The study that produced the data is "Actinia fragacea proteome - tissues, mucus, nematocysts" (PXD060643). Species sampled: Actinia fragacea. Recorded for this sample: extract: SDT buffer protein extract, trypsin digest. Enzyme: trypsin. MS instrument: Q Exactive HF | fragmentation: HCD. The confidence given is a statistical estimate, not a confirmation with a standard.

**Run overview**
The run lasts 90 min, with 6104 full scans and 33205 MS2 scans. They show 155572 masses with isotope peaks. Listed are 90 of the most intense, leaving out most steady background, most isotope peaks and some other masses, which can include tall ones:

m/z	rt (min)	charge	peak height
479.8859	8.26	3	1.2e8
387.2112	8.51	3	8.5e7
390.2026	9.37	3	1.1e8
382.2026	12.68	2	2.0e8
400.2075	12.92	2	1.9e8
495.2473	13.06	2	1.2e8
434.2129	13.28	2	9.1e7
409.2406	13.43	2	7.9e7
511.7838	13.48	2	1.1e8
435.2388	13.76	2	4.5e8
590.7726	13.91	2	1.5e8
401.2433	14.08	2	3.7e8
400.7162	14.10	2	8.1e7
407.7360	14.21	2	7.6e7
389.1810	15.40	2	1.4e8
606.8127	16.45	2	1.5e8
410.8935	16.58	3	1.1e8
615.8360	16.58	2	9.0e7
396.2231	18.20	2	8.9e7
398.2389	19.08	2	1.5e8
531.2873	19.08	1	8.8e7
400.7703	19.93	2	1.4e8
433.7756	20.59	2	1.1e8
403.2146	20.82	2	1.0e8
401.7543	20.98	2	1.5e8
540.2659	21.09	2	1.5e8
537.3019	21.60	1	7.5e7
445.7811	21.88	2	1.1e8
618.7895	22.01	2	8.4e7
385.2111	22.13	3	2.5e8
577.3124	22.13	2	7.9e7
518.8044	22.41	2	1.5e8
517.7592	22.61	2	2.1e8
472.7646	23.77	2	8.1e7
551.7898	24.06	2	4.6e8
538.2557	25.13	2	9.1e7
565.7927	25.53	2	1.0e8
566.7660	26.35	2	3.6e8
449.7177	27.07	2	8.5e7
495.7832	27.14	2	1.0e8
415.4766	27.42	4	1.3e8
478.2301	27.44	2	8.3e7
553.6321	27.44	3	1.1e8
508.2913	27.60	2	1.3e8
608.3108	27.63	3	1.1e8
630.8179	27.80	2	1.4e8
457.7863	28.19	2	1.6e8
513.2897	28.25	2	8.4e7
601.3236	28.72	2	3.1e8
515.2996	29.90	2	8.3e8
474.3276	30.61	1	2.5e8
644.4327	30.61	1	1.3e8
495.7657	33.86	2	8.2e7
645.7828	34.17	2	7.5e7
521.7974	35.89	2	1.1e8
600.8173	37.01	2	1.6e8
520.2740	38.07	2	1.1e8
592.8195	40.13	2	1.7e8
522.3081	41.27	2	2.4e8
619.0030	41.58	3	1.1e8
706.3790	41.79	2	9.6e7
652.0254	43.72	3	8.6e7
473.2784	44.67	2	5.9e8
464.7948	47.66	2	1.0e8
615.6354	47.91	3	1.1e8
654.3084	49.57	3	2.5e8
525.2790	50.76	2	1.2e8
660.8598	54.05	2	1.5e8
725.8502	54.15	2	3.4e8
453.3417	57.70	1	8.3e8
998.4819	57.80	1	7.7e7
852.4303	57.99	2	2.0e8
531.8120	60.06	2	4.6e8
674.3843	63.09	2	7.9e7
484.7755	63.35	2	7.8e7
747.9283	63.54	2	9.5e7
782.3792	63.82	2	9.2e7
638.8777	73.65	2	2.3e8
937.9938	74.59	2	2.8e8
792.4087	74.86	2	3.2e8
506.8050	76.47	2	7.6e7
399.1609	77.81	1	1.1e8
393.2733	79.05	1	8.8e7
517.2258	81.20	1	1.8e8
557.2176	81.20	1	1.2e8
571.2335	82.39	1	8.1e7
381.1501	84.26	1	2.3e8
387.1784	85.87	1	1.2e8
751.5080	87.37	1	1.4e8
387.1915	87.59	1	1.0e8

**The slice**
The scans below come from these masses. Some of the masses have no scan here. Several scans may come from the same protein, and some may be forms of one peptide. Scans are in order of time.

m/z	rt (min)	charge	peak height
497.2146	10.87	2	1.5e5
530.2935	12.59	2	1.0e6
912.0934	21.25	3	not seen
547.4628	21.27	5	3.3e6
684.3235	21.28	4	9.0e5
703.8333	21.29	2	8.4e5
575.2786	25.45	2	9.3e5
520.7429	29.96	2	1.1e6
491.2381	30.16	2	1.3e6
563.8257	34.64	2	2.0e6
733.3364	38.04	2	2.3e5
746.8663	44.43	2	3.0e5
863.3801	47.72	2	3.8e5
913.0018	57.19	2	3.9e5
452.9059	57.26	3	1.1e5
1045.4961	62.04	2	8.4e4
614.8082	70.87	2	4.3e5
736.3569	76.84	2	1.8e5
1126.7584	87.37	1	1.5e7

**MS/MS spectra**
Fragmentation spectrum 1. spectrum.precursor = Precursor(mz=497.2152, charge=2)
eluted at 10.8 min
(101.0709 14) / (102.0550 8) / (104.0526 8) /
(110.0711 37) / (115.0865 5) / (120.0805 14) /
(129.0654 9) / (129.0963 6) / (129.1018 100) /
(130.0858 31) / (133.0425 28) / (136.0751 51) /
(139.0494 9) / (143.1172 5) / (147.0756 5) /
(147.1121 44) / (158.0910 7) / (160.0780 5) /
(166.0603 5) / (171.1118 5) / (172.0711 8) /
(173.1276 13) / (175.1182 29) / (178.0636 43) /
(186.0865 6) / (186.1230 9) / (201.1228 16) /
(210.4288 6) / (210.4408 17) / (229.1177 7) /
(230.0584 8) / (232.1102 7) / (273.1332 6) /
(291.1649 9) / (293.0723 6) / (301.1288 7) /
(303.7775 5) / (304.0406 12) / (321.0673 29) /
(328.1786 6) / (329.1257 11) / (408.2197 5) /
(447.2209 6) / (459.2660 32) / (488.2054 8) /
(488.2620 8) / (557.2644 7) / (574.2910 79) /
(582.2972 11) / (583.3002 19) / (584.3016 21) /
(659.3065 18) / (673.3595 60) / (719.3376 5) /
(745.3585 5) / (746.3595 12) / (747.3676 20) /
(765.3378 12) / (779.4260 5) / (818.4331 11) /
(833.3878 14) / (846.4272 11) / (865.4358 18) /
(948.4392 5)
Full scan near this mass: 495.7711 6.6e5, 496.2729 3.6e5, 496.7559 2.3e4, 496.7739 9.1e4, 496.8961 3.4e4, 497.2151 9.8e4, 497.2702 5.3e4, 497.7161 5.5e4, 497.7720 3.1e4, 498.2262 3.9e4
Best match: C(cam)C(cam)VN(deam)GQVR [high, 99%]
Fragment assignments: imm. Q (101.07), a1 (133.04), y1-NH3 (158.09), y1 (175.12), a2 (293.07), b2 (321.07), y4 (459.27), prec-H2O++ (488.21), y5-NH3 (557.26), y5 (574.29), y6 (673.36), y7 (833.39)

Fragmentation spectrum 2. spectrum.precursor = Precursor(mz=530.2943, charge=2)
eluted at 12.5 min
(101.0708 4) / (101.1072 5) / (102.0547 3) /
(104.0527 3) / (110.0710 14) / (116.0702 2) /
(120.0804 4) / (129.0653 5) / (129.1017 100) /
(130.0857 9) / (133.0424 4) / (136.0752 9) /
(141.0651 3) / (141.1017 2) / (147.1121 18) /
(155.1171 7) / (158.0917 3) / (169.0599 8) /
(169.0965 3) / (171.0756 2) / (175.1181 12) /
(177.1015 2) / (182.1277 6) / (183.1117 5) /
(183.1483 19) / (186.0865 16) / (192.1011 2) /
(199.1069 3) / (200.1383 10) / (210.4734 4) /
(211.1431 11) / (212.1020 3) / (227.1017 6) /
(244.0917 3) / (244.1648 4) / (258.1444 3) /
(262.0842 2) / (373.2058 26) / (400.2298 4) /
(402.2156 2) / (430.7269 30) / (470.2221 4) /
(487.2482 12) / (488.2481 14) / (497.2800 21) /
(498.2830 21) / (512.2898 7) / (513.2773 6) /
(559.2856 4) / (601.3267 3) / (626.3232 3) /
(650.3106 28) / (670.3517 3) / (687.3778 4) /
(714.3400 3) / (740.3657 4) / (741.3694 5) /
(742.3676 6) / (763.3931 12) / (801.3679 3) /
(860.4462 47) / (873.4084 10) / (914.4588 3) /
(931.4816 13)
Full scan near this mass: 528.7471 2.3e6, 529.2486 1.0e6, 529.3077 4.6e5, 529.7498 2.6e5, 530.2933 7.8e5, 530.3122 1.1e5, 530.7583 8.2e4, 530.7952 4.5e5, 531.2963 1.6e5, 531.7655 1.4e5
Best match: KAPIYNPEK [high, 99%]
Fragment assignments: a1 (101.11), imm. E (102.05), y1-H2O (129.10), y1-NH3 (130.09), imm. Y (136.08), internal AP-CO (141.10), y1 (147.11), internal AP (169.10), b2-H2O (182.13), b2-NH3 (183.11), internal PI-CO (183.15), internal PE-CO (199.11), b2 (200.14), internal PI (211.14), internal NP (212.10), internal PE (227.10), y2-H2O (258.14), y3 (373.21), y7++ (430.73), y4-NH3 (470.22), y4 (487.25), internal PIYN (488.25), y5 (650.31), b6-NH3 (670.35), b6 (687.38), internal PIYNPE (714.34), y6 (763.39), y7 (860.45), y8-NH3 (914.46), y8 (931.48)

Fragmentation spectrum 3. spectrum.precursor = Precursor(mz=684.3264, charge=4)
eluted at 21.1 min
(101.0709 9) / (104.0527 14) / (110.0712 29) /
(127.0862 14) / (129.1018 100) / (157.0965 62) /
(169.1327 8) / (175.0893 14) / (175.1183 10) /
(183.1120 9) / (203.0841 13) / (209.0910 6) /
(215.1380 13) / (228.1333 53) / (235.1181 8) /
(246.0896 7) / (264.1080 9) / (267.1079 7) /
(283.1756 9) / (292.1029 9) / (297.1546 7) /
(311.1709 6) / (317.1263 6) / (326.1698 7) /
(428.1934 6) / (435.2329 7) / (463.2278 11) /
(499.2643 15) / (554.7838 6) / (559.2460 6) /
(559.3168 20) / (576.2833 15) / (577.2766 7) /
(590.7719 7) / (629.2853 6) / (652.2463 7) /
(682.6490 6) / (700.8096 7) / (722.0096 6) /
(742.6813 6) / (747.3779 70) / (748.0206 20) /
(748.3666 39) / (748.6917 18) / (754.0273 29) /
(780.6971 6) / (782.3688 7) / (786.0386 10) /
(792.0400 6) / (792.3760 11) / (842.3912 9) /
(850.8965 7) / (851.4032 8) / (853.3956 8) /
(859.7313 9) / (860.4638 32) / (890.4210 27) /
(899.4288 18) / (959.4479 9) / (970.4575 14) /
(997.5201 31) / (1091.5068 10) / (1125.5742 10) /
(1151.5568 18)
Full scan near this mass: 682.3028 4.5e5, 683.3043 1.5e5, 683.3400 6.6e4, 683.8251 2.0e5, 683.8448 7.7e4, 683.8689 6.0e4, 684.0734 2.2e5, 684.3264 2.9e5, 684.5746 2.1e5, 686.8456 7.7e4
Best match: GVAMNPVEHPHGGGNH(ox)QHIGMPSTVR isolated at M+2 [medium, 65%]; else GVAMNPVEHP(ox)HGGGNHQHIGMPSTVR isolated at M+2 [very low, 20%]; else GVAMNPVEHPH(ox)GGGNHQHIGMPSTVR isolated at M+2 [very low, 5%]
The doubt is over which residue is modified.
Fragment assignments (first sequence): imm. Q (101.07), imm. M (104.05), imm. H (110.07), a2 (129.10), b2 (157.10), internal AM-CO (175.09), y1 (175.12), internal AM (203.08), b3 (228.13), internal HP (235.12), internal MN (246.09), internal EH (267.11), internal NPV (311.17), internal AMN (317.13), internal PVE (326.17), internal PVEH (463.23), y9++ (499.26), y10-NH3++ (554.78), y5 (559.32), y7 (747.38), y21+++ (754.03), y15++ (782.37), y22+++ (792.04), y22+++ 13C (792.38), y16-NH3++ (842.39), y16++ (850.90), y16++ 13C (851.40), b25+++ (853.40), y8 (860.46), y17-H2O++ (890.42), y17++ (899.43), y18-NH3++ (959.45), y9 (997.52), y10 (1125.57)

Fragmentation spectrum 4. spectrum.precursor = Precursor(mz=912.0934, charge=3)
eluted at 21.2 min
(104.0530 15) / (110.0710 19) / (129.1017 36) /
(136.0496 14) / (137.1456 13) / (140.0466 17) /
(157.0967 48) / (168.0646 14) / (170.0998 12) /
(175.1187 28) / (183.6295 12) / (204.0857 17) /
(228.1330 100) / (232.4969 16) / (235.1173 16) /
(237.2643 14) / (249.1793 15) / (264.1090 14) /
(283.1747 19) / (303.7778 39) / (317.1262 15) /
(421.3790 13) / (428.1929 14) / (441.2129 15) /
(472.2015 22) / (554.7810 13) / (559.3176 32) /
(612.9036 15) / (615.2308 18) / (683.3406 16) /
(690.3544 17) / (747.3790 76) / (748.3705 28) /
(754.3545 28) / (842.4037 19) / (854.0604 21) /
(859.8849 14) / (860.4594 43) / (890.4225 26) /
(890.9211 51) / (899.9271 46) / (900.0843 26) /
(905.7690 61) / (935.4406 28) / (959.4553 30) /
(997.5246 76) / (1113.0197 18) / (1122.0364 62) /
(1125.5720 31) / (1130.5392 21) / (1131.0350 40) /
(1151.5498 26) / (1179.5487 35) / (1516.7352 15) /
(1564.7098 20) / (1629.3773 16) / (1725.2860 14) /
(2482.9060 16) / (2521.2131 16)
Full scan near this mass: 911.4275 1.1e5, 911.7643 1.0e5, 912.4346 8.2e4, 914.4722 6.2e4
Best match: GVAMNPVEHP(ox)HGGGNHQHIGMPSTVR isolated at M+2 [low, 40%]; else GVAM(ox)N(deam)PVEHPHGGGNHQHIGMPSTVR isolated at M+1 [very low, 15%]; else GVAM(ox)NPVEHPHGGGN(deam)HQHIGMPSTVR isolated at M+1 [very low, 10%]; else GVAMNP(ox)VEHPHGGGNHQHIGMPSTVR isolated at M+2 [very low, 5%]
Fragment assignments (first sequence): imm. M (104.05), imm. H (110.07), a2 (129.10), b2 (157.10), y1 (175.12), b3 (228.13), internal AMN (317.13), y10-NH3++ (554.78), y5 (559.32), y6 (690.35), y7 (747.38), b17-NH3++ (859.88), y8 (860.46), y17-H2O++ (890.42), y17-NH3++ (890.92), prec-NH3+++ (905.77), b9 (935.44), y18-NH3++ (959.46), y9 (997.52), y21-NH3++ (1122.04), y10 (1125.57), y21++ (1130.54), y21++ 13C (1131.04), b23++ (1179.55)

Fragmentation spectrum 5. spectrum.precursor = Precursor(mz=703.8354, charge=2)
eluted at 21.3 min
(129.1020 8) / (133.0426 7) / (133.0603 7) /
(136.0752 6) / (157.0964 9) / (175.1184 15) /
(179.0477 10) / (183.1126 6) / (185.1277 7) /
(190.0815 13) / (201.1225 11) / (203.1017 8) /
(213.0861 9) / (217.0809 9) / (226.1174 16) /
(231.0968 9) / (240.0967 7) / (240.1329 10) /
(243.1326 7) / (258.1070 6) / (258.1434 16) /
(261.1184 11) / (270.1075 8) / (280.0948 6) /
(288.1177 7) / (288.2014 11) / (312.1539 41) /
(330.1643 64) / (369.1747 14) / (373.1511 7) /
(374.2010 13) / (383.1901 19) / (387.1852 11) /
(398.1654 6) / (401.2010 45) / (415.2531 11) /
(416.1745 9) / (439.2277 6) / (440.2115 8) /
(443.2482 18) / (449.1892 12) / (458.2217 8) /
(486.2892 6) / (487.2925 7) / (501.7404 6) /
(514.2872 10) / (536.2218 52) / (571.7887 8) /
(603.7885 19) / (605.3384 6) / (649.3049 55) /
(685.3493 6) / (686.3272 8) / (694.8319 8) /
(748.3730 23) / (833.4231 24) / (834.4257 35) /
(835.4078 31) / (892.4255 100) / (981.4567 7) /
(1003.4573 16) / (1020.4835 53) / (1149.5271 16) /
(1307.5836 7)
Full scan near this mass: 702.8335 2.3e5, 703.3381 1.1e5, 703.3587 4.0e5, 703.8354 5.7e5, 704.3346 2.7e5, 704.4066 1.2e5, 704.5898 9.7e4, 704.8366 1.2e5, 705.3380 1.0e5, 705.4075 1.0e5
Best match: VGTEQGSVLSC(cam)NR [high, 99%]
Fragment assignments: a2 (129.10), imm. C(cam) (133.04), b2 (157.10), y1 (175.12), internal LS-H2O (183.11), internal LS (201.12), internal TE-CO (203.10), internal TE-H2O (213.09), internal TE (231.10), internal EQ-H2O (240.10), b3-H2O (240.13), internal EQ (258.11), b3 (258.14), internal GTE-H2O (270.11), internal GTE (288.12), b4-H2O (369.17), b4 (387.19), internal GTEQ (416.17), y3 (449.19), y9-H2O++ (501.74), y4 (536.22), y5 (649.30), prec-H2O++ (694.83), y6 (748.37), y7 (835.41), y8 (892.43), y9-NH3 (1003.46), y9 (1020.48), y10 (1149.53), y12 (1307.58)

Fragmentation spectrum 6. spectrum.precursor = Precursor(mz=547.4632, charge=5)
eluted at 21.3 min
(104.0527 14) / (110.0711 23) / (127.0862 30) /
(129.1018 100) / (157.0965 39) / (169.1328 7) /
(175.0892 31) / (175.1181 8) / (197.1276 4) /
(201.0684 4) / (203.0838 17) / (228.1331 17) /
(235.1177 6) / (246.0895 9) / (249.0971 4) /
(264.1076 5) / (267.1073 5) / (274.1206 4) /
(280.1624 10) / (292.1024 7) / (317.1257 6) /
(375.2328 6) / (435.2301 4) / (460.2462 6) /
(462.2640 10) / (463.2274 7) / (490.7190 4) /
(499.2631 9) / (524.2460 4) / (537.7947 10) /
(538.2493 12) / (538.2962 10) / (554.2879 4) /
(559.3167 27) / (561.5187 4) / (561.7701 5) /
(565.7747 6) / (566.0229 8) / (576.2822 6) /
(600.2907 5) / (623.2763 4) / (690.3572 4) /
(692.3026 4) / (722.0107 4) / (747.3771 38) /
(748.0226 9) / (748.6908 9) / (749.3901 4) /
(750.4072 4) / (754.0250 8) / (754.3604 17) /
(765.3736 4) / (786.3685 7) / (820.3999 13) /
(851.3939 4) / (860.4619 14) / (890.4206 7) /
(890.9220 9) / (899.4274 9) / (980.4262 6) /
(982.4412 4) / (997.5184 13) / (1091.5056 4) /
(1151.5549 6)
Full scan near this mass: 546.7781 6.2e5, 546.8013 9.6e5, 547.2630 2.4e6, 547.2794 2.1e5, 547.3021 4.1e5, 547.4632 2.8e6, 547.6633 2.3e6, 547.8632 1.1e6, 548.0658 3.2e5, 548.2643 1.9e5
Best match: GVAMNPVEHP(ox)HGGGNHQHIGMPSTVR isolated at M+1 [low, 55%]; else GVAM(ox)NPVEHPHGGGNHQHIGMPSTVR isolated at M+1 [very low, 20%]; else GVAMNPVEHPHGGGNH(ox)QHIGMPSTVR isolated at M+1 [very low, 5%]; else GVAMNPVEHPH(ox)GGGNHQHIGMPSTVR isolated at M+1 [very low, 5%]
The doubt is over which residue is modified.
Fragment assignments (first sequence): imm. M (104.05), imm. H (110.07), a2 (129.10), b2 (157.10), internal PV-CO (169.13), internal AM-CO (175.09), y1 (175.12), internal PV (197.13), internal AM (203.08), b3 (228.13), internal MN (246.09), internal EH-H2O (249.10), internal EH (267.11), y5++ (280.16), internal AMN (317.13), y3 (375.23), y4 (462.26), internal PVEH (463.23), y9++ (499.26), y10-H2O++ (554.29), y5 (559.32), y6 (690.36), y7 (747.38), y21+++ (754.03), y21+++ 13C (754.36), y15-H2O++ (765.37), y8 (860.46), y17-H2O++ (890.42), y17-NH3++ (890.92), y17++ (899.43), y9 (997.52)

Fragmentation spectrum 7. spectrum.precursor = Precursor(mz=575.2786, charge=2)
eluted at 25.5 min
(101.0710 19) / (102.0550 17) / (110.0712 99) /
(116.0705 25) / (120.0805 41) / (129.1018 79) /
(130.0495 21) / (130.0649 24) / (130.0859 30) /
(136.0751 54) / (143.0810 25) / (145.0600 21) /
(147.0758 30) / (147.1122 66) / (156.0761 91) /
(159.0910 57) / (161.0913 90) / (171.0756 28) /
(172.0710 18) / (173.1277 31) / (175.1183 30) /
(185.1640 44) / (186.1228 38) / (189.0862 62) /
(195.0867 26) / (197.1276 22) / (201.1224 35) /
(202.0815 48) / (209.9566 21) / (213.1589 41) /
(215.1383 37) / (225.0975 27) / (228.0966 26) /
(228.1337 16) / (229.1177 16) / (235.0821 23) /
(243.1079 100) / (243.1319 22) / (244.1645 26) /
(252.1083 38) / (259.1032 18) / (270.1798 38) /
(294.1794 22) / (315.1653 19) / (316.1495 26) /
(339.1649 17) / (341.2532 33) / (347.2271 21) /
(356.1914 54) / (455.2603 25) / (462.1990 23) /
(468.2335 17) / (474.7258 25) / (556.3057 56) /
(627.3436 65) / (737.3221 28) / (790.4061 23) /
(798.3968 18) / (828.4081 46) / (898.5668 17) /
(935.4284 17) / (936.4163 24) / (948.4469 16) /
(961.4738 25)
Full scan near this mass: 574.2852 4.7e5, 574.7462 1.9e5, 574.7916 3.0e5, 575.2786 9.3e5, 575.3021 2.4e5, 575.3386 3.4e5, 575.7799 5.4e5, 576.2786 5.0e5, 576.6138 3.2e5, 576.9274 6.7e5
Best match: TSGNYATVISH [high, 99%]
Fragment assignments: imm. H (110.07), imm. Y (136.08), y1 (156.08), a2 (161.09), b2-H2O (171.08), b2 (189.09), y2-H2O (225.10), b3-H2O (228.10), y2 (243.11), internal SGN (259.10), y3 (356.19), y4 (455.26), y5 (556.31), y6 (627.34), y7 (790.41), y9 (961.47)

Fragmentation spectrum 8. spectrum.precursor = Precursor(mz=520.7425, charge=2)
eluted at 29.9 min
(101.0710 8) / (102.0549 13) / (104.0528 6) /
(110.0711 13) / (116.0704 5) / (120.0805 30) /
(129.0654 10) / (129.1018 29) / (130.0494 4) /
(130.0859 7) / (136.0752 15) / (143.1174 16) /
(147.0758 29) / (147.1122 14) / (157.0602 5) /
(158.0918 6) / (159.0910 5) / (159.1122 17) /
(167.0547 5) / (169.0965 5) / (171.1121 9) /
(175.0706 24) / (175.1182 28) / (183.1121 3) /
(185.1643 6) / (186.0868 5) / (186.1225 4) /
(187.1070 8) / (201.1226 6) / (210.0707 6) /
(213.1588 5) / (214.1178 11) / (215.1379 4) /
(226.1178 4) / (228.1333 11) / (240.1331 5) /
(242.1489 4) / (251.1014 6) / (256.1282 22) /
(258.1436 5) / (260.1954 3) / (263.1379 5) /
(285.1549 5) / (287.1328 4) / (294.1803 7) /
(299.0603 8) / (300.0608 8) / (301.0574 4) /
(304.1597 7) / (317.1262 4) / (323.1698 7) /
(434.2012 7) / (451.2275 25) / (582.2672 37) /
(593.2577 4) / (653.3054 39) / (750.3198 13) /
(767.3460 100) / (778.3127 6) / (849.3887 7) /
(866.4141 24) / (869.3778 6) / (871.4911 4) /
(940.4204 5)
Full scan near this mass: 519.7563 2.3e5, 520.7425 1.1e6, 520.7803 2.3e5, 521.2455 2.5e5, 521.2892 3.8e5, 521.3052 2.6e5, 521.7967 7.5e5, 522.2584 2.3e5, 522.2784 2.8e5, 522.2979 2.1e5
Best match: SSVNAMFER [high, 99%]
Fragment assignments: imm. E (102.05), imm. M (104.05), imm. F (120.08), a2 (147.08), b2-H2O (157.06), y1-NH3 (158.09), internal SV-CO (159.11), internal SV-H2O (169.10), b2 (175.07), y1 (175.12), internal NA (186.09), internal VN-CO (186.12), internal SV (187.11), internal VN (214.12), b3-H2O (256.13), internal VNA (285.15), y2-NH3 (287.13), y2 (304.16), internal NAM (317.13), y3-NH3 (434.20), y3 (451.23), y4 (582.27), y5 (653.31), y6-NH3 (750.32), y6 (767.35), y7-NH3 (849.39), y7 (866.41)

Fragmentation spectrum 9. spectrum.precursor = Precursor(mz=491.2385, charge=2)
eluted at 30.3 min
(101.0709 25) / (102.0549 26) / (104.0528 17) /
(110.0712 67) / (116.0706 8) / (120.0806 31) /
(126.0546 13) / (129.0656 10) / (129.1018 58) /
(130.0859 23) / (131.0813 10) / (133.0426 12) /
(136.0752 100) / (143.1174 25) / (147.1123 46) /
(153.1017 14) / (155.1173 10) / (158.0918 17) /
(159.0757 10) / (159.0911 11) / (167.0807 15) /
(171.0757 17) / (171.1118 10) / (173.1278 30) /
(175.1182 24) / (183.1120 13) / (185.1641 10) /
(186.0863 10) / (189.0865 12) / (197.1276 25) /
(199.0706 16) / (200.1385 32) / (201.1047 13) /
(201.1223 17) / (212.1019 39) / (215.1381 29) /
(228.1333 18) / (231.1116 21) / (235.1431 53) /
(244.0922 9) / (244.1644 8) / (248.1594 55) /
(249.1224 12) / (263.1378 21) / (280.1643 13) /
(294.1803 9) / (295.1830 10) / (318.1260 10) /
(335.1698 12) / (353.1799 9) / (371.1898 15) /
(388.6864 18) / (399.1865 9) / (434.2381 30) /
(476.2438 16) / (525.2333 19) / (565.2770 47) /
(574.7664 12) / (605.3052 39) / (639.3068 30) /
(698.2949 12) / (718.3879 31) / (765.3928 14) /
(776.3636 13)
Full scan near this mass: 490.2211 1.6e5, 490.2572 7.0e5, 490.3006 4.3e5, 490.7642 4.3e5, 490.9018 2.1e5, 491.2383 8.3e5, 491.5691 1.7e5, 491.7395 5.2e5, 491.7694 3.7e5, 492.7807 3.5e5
Best match: ESSIMWTK [high, 99%]
Fragment assignments: a1 (102.05), imm. M (104.05), y1-H2O (129.10), y1-NH3 (130.09), y1 (147.11), imm. W (159.09), a2 (189.09), b2-H2O (199.07), y2 (248.16), b4-H2O (399.19), y3 (434.24), y4 (565.28), y6 (765.39)

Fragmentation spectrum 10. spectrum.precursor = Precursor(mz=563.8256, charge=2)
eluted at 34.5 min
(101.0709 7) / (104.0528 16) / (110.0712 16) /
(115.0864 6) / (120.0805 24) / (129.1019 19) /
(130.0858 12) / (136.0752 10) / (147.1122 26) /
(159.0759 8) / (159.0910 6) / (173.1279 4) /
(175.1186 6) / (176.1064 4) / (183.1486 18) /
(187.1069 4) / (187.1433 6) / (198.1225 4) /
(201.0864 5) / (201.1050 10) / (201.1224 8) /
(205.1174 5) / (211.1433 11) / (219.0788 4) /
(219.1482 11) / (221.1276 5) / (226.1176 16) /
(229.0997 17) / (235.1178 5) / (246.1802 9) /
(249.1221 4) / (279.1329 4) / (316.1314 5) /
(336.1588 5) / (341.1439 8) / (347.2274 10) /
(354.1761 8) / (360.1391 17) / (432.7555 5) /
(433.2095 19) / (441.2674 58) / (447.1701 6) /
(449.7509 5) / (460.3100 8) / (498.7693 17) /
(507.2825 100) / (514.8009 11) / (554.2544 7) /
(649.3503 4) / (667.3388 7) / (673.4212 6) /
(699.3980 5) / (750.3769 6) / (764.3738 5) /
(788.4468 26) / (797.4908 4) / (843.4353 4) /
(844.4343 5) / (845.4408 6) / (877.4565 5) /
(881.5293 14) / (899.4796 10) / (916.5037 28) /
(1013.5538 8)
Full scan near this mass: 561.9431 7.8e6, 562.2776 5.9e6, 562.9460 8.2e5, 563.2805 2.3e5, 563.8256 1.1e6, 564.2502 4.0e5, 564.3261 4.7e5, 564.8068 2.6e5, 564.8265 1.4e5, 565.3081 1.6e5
Best match: unidentified

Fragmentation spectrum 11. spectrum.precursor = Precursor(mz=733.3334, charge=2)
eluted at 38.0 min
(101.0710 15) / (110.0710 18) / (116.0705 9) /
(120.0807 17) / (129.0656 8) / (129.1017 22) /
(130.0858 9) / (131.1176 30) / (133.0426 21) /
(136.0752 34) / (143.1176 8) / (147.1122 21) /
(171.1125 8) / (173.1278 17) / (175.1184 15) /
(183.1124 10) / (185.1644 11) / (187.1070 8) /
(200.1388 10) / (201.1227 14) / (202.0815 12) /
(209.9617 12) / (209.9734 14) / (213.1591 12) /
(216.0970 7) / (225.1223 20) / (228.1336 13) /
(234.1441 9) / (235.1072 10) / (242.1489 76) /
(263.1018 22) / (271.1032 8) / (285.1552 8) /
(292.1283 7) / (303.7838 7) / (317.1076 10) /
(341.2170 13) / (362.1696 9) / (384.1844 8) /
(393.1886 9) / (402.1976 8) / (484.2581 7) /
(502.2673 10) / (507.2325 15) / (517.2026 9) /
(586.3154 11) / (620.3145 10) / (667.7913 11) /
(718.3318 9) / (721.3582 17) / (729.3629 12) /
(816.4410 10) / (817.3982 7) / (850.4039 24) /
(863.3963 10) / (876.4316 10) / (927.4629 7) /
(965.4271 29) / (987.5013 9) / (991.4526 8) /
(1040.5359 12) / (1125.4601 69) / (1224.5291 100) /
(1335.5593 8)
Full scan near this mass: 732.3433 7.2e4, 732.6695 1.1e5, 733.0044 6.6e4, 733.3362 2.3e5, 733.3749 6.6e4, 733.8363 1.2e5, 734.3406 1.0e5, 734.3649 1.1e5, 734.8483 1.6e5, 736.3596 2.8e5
Best match: IQVC(cam)DETLNSMR [fairly high, 90%]
Fragment assignments: imm. Q (101.07), imm. C(cam) (133.04), y1 (175.12), internal QV-CO (200.14), internal NS (202.08), b2-NH3 (225.12), internal QV (228.13), b2 (242.15), b3 (341.22), y3 (393.19), y4 (507.23), y5 (620.31), y11-H2O++ (667.79), y6 (721.36), y7 (850.40), y8 (965.43), y9 (1125.46), y10 (1224.53), y11-NH3 (1335.56)

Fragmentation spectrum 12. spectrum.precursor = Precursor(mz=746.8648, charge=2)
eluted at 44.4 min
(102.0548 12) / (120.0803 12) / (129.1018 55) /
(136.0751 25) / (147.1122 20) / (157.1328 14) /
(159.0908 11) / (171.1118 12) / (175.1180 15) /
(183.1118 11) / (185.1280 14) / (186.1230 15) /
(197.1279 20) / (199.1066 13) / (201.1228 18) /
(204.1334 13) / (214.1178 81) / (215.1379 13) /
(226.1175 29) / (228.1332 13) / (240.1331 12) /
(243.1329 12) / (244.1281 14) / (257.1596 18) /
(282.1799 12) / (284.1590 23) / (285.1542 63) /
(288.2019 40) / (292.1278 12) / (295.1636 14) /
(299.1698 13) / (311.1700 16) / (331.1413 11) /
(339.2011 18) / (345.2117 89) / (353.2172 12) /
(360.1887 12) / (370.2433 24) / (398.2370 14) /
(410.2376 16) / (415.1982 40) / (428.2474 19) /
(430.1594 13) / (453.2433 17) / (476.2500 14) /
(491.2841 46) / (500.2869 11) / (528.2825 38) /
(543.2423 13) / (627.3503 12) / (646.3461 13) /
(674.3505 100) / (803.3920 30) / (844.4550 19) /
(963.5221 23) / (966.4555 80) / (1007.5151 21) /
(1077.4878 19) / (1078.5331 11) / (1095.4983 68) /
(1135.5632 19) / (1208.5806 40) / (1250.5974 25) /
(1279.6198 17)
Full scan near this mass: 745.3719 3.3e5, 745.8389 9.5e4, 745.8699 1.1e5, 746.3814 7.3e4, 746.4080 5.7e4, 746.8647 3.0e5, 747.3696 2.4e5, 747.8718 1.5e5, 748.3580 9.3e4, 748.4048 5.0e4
Best match: GGVALEYEPTMPTK [fairly high, 90%]
Fragment assignments: imm. E (102.05), y1-H2O (129.10), imm. Y (136.08), y1 (147.11), internal AL-CO (157.13), internal VA (171.11), internal AL (185.13), a3 (186.12), internal PT (199.11), b3 (214.12), internal LE-CO (215.14), internal GVA (228.13), internal LE (243.13), a4 (257.16), b4 (285.15), y3 (345.21), a5 (370.24), b5 (398.24), y4 (476.25), y6 (674.35), y7 (803.39), y8 (966.46), y9-H2O (1077.49), y9 (1095.50), y10 (1208.58), y11 (1279.62)

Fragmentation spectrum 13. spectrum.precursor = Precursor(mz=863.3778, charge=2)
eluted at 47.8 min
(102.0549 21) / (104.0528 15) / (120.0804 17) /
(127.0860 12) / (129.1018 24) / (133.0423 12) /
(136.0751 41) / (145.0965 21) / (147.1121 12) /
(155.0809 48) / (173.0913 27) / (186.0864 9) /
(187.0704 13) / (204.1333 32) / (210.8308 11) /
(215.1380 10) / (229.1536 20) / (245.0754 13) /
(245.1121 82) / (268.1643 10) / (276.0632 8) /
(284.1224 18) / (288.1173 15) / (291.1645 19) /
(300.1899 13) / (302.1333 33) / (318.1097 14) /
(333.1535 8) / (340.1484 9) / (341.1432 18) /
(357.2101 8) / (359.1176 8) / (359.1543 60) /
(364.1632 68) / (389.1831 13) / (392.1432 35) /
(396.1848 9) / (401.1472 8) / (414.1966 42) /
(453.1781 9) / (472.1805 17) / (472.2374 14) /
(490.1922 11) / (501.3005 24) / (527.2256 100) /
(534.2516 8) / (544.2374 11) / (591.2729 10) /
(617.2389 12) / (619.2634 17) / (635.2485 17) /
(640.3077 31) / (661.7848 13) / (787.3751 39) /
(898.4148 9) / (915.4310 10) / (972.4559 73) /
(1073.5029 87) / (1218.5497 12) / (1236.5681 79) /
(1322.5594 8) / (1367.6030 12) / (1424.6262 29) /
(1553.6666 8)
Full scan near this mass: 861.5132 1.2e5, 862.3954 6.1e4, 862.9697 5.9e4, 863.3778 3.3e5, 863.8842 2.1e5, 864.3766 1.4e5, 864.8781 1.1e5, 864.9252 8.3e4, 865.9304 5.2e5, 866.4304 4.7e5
Best match: ATEGMYTGQFIYC(cam)GK [high, 99%]
Fragment assignments: imm. E (102.05), imm. M (104.05), imm. F (120.08), y1-H2O (129.10), imm. C(cam) (133.04), imm. Y (136.08), a2 (145.10), y1 (147.11), b2-H2O (155.08), b2 (173.09), internal GQ (186.09), internal EG (187.07), y2 (204.13), b3-H2O (284.12), internal TEG (288.12), b3 (302.13), internal EGM (318.11), internal GQF (333.15), b4-H2O (341.14), b4 (359.15), y3 (364.16), internal GMYT (453.18), b5-H2O (472.18), b5 (490.19), y4 (527.23), b6-H2O (635.25), y5 (640.31), y6 (787.38), y7-NH3 (898.41), y7 (915.43), y8 (972.46), y9 (1073.50), y10-H2O (1218.55), y10 (1236.57), y11 (1367.60), y12 (1424.63), y13 (1553.67)

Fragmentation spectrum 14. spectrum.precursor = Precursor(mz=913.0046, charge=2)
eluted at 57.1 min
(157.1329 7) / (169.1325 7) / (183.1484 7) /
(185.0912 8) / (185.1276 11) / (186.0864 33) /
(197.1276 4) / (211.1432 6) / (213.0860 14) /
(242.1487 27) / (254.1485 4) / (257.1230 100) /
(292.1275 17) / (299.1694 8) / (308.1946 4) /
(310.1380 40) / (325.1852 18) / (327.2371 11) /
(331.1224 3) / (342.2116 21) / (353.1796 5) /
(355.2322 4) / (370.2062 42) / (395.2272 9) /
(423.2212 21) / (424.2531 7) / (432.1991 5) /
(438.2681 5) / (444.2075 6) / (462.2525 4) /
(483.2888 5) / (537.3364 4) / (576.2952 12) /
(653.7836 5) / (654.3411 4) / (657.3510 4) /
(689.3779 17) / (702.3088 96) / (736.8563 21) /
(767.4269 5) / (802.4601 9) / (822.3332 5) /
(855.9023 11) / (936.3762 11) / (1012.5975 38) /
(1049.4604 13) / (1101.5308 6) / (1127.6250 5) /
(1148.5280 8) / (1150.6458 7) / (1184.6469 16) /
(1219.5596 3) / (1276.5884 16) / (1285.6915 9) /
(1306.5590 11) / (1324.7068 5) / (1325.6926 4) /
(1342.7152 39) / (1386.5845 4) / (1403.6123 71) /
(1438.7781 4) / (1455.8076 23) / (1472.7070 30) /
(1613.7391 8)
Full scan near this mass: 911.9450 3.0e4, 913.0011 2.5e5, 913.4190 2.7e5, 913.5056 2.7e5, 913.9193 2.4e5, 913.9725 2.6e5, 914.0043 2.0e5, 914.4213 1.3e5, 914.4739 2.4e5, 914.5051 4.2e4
Best match: ANAIIGTGDPIILNSEVK [high, 99%]
Fragment assignments: b2 (186.09), b3 (257.12), internal NAI (299.17), internal NSE (331.12), a4 (342.21), b4-NH3 (353.18), internal AIIG (355.23), b4 (370.21), internal LNSE (444.21), y4 (462.25), b5 (483.29), y5 (576.30), y6 (689.38), y7 (802.46), y9 (1012.60), y10 (1127.63), y11 (1184.65), y12 (1285.69), y13-H2O (1324.71), y13-NH3 (1325.69), y13 (1342.72), y14-NH3 (1438.78), y14 (1455.81)

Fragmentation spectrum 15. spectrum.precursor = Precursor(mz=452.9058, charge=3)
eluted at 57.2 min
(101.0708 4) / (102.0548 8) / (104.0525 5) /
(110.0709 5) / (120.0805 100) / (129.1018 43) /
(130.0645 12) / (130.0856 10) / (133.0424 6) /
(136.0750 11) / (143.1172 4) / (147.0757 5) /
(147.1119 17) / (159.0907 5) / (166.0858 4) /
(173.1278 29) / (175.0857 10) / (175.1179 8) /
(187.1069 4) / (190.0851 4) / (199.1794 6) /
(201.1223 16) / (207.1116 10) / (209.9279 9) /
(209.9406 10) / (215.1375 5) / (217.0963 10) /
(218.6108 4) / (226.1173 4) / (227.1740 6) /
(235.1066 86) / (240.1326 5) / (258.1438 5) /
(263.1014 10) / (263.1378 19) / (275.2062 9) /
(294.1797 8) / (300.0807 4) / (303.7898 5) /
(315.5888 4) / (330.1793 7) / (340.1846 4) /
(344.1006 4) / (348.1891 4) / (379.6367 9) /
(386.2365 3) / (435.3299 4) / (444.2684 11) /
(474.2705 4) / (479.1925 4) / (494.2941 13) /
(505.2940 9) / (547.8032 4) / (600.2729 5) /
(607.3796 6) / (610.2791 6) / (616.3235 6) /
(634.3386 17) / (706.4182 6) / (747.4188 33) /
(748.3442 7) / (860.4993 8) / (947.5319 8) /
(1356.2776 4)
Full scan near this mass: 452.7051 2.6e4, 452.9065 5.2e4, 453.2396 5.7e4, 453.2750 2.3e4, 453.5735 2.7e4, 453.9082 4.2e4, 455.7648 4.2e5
Best match: DFFSIIETEKK [high, 99%]
Fragment assignments: imm. E (102.05), imm. F (120.08), y1-H2O (129.10), y1-NH3 (130.09), y1 (147.11), internal SI-CO (173.13), internal II-CO (199.18), internal SI (201.12), internal II (227.17), a2 (235.11), internal EK-H2O (240.13), internal EK (258.14), b2 (263.10), y2 (275.21), internal FSI-H2O (330.18), internal FSI (348.19), y3-H2O (386.24), y8++ (474.27), b4-H2O (479.19), y4 (505.29), y9++ (547.80), b5 (610.28), y5-H2O (616.32), y5 (634.34), y6 (747.42), y7 (860.50), y8 (947.53)

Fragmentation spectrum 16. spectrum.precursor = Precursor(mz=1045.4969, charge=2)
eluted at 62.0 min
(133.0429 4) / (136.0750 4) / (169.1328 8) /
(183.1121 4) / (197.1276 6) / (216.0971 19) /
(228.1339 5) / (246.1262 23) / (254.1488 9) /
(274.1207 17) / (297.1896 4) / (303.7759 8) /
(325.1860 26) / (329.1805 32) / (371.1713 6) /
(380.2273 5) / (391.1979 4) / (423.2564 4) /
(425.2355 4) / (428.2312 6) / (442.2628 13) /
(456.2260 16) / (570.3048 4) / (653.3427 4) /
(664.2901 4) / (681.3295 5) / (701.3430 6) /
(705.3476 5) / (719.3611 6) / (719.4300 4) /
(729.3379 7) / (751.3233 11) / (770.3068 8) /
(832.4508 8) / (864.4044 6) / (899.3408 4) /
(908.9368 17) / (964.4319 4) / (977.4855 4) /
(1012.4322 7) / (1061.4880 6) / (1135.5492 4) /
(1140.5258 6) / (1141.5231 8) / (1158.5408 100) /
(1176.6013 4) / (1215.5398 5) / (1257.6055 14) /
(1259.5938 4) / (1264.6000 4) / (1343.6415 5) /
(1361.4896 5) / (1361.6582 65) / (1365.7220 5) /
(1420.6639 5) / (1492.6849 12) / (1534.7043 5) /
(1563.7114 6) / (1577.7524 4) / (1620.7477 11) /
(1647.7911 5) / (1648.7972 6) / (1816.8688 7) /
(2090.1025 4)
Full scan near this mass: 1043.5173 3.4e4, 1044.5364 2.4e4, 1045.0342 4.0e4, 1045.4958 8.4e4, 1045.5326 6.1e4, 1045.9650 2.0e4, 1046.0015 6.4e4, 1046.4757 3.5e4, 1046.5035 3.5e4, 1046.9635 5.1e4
Best match: C(cam)LPVGAMPEGTIISC(cam)VEEK [high, 99%]
Fragment assignments: a1 (133.04), internal VGA (228.13), a2 (246.13), internal PVG (254.15), b2 (274.12), internal PVGA (325.19), b3 (371.17), internal PVGAM (456.23), y5 (664.29), y12++ (681.33), a7 (701.34), b7 (729.34), y6 (751.32), y7 (864.40), y17++ (908.94), y8 (977.49), y10 (1135.55), y11 (1264.60), y12-H2O (1343.64), y12 (1361.66), y13 (1492.68), y14 (1563.71), y15 (1620.75), y17 (1816.87)

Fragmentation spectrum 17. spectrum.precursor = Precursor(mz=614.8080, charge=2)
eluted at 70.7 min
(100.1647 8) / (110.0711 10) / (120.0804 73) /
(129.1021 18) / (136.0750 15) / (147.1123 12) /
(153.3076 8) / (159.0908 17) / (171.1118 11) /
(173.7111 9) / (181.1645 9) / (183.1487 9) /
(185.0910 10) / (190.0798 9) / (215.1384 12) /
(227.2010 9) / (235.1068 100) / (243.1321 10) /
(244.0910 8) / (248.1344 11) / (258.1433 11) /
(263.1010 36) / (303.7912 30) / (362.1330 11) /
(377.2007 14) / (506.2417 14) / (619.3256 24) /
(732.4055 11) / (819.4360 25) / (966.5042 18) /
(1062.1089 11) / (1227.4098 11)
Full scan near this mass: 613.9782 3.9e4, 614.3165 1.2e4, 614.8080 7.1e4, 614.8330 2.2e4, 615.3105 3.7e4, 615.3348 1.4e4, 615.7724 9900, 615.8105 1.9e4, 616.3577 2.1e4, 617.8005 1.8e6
Relative to scan 15, this peptide measures about 128.09 Da lighter. Recurring here: that scan's b2 and y1. Moved by the same mass: that scan's y4 to 377.20 (y3 here), y5 to 506.24 (y4 here), y6 to 619.33 (y5 here), y7 to 732.41 (y6 here), y8 to 819.44 (y7 here).
Best match: DFFSIIETEK [high, 99%]
Fragment assignments: imm. F (120.08), y1-H2O (129.10), y1 (147.11), internal IE-CO (215.14), a2 (235.11), internal IE (243.13), y2-H2O (258.14), b2 (263.10), y3 (377.20), y4 (506.24), y5 (619.33), y6 (732.41), y7 (819.44), y8 (966.50)

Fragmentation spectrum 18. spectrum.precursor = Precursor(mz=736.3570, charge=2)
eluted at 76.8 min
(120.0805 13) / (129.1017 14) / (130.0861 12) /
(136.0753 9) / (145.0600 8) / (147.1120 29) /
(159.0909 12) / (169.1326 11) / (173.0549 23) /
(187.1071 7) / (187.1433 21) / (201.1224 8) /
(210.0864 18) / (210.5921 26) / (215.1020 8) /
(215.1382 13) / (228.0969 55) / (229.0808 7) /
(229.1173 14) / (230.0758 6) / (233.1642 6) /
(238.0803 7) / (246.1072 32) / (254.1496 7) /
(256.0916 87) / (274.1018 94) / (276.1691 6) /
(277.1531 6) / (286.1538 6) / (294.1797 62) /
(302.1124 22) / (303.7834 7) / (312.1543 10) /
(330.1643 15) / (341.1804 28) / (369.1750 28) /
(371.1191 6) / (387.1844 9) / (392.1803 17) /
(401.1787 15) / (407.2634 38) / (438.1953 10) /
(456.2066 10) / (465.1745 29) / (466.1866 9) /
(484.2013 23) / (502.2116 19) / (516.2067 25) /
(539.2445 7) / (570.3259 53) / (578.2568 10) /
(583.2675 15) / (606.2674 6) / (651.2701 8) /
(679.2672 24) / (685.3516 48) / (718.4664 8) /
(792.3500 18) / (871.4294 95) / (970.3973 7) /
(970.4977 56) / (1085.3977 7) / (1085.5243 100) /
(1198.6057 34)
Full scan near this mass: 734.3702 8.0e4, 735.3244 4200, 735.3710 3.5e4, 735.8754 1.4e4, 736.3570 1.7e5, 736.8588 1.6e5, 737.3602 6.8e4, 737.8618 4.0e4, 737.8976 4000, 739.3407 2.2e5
Best match: DGTLDVWDYLFK [high, 99%]
Fragment assignments: imm. F (120.08), y1-H2O (129.10), y1-NH3 (130.09), imm. Y (136.08), a2 (145.06), y1 (147.11), imm. W (159.09), b2 (173.05), internal DV-CO (187.11), internal TL-CO (187.14), internal LD-CO (201.12), internal DV (215.10), internal TL (215.14), internal LD (229.12), a3 (246.11), b3-H2O (256.09), b3 (274.10), y2-H2O (276.17), y2-NH3 (277.15), internal VW (286.15), y2 (294.18), internal WD (302.11), internal TLD-H2O (312.15), internal TLD (330.16), b4-H2O (369.18), b4 (387.18), internal DYL (392.18), internal DVW (401.18), y3 (407.26), internal WDY (465.17), b5-H2O (484.20), b5 (502.21), internal DVWD (516.21), internal DYLF (539.24), y4 (570.33), internal WDYL (578.26), b6-H2O (583.27), y5 (685.35), y6 (871.43), y7 (970.50), y8 (1085.52), y9 (1198.61)

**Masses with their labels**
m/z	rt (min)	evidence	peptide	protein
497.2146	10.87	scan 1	C(cam)C(cam)VN(deam)GQVR	Fumarylacetoacetate hydrolase domain-containing protein 2-like (A0A6P8IKK9)
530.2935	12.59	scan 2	KAPIYNPEK	Fumarylacetoacetate hydrolase domain-containing protein 2-like (A0A6P8IKK9)
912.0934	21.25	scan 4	GVAMNPVEHP(ox)HGGGNHQHIGMPSTVR isolated at M+2 (only a guess)	Large ribosomal subunit protein uL2 (A0A6P8IFR2), if the peptide is right
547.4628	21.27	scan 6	GVAMNPVEHP(ox)HGGGNHQHIGMPSTVR isolated at M+1 (site uncertain)	Large ribosomal subunit protein uL2 (A0A6P8IFR2)
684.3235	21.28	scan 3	GVAMNPVEHPHGGGNH(ox)QHIGMPSTVR isolated at M+2 (site uncertain)	Large ribosomal subunit protein uL2 (A0A6P8IFR2)
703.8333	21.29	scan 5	VGTEQGSVLSC(cam)NR	Dynein intermediate chain 3, ciliary-like (A0A6P8HFM6)
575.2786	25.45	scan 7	TSGNYATVISH	Large ribosomal subunit protein uL2 (A0A6P8IFR2)
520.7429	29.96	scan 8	SSVNAMFER	Dynein intermediate chain 3, ciliary-like (A0A6P8HFM6)
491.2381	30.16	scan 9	ESSIMWTK	Dynein intermediate chain 3, ciliary-like (A0A6P8HFM6)
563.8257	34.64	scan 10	unknown	-
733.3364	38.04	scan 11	IQVC(cam)DETLNSMR	Dynein intermediate chain 3, ciliary-like (A0A6P8HFM6)
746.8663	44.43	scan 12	GGVALEYEPTMPTK	Dynein intermediate chain 3, ciliary-like (A0A6P8HFM6)
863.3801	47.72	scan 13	ATEGMYTGQFIYC(cam)GK	Large ribosomal subunit protein uL2 (A0A6P8IFR2)
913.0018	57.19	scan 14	ANAIIGTGDPIILNSEVK	Fumarylacetoacetate hydrolase domain-containing protein 2-like (A0A6P8IKK9)
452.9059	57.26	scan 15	DFFSIIETEKK	Dynein intermediate chain 3, ciliary-like (A0A6P8HFM6)
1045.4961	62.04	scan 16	C(cam)LPVGAMPEGTIISC(cam)VEEK	Large ribosomal subunit protein uL2 (A0A6P8IFR2)
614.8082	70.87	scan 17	DFFSIIETEK	Dynein intermediate chain 3, ciliary-like (A0A6P8HFM6)
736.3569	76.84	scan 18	DGTLDVWDYLFK	Dynein intermediate chain 3, ciliary-like (A0A6P8HFM6)
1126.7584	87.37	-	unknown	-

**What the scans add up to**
- Scans 1, 2 and 14: 3 peptides of Fumarylacetoacetate hydrolase domain-containing protein 2-like (LOC116302201, A0A6P8IKK9, Actinia tenebrosa). These scans cover residues 71-79, 109-126 and 209-216 of its 288 residues.
- Scans 3, 6, 7, 13 and 16: 4 peptides of Large ribosomal subunit protein uL2 (LOC116300781, A0A6P8IFR2, Actinia tenebrosa). These scans cover residues 78-92, 101-119, 129-139 and 201-226 of its 258 residues. Scan 4 may belong here too.
- Scans 5, 8, 9, 11, 12, 15, 17 and 18: 8 peptides of Dynein intermediate chain 3, ciliary-like (LOC116288714, A0A6P8HFM6, Actinia tenebrosa). These scans cover residues 316-329, 332-344, 394-401, 426-437, 445-456, 491-499 and 547-557 of its 582 residues.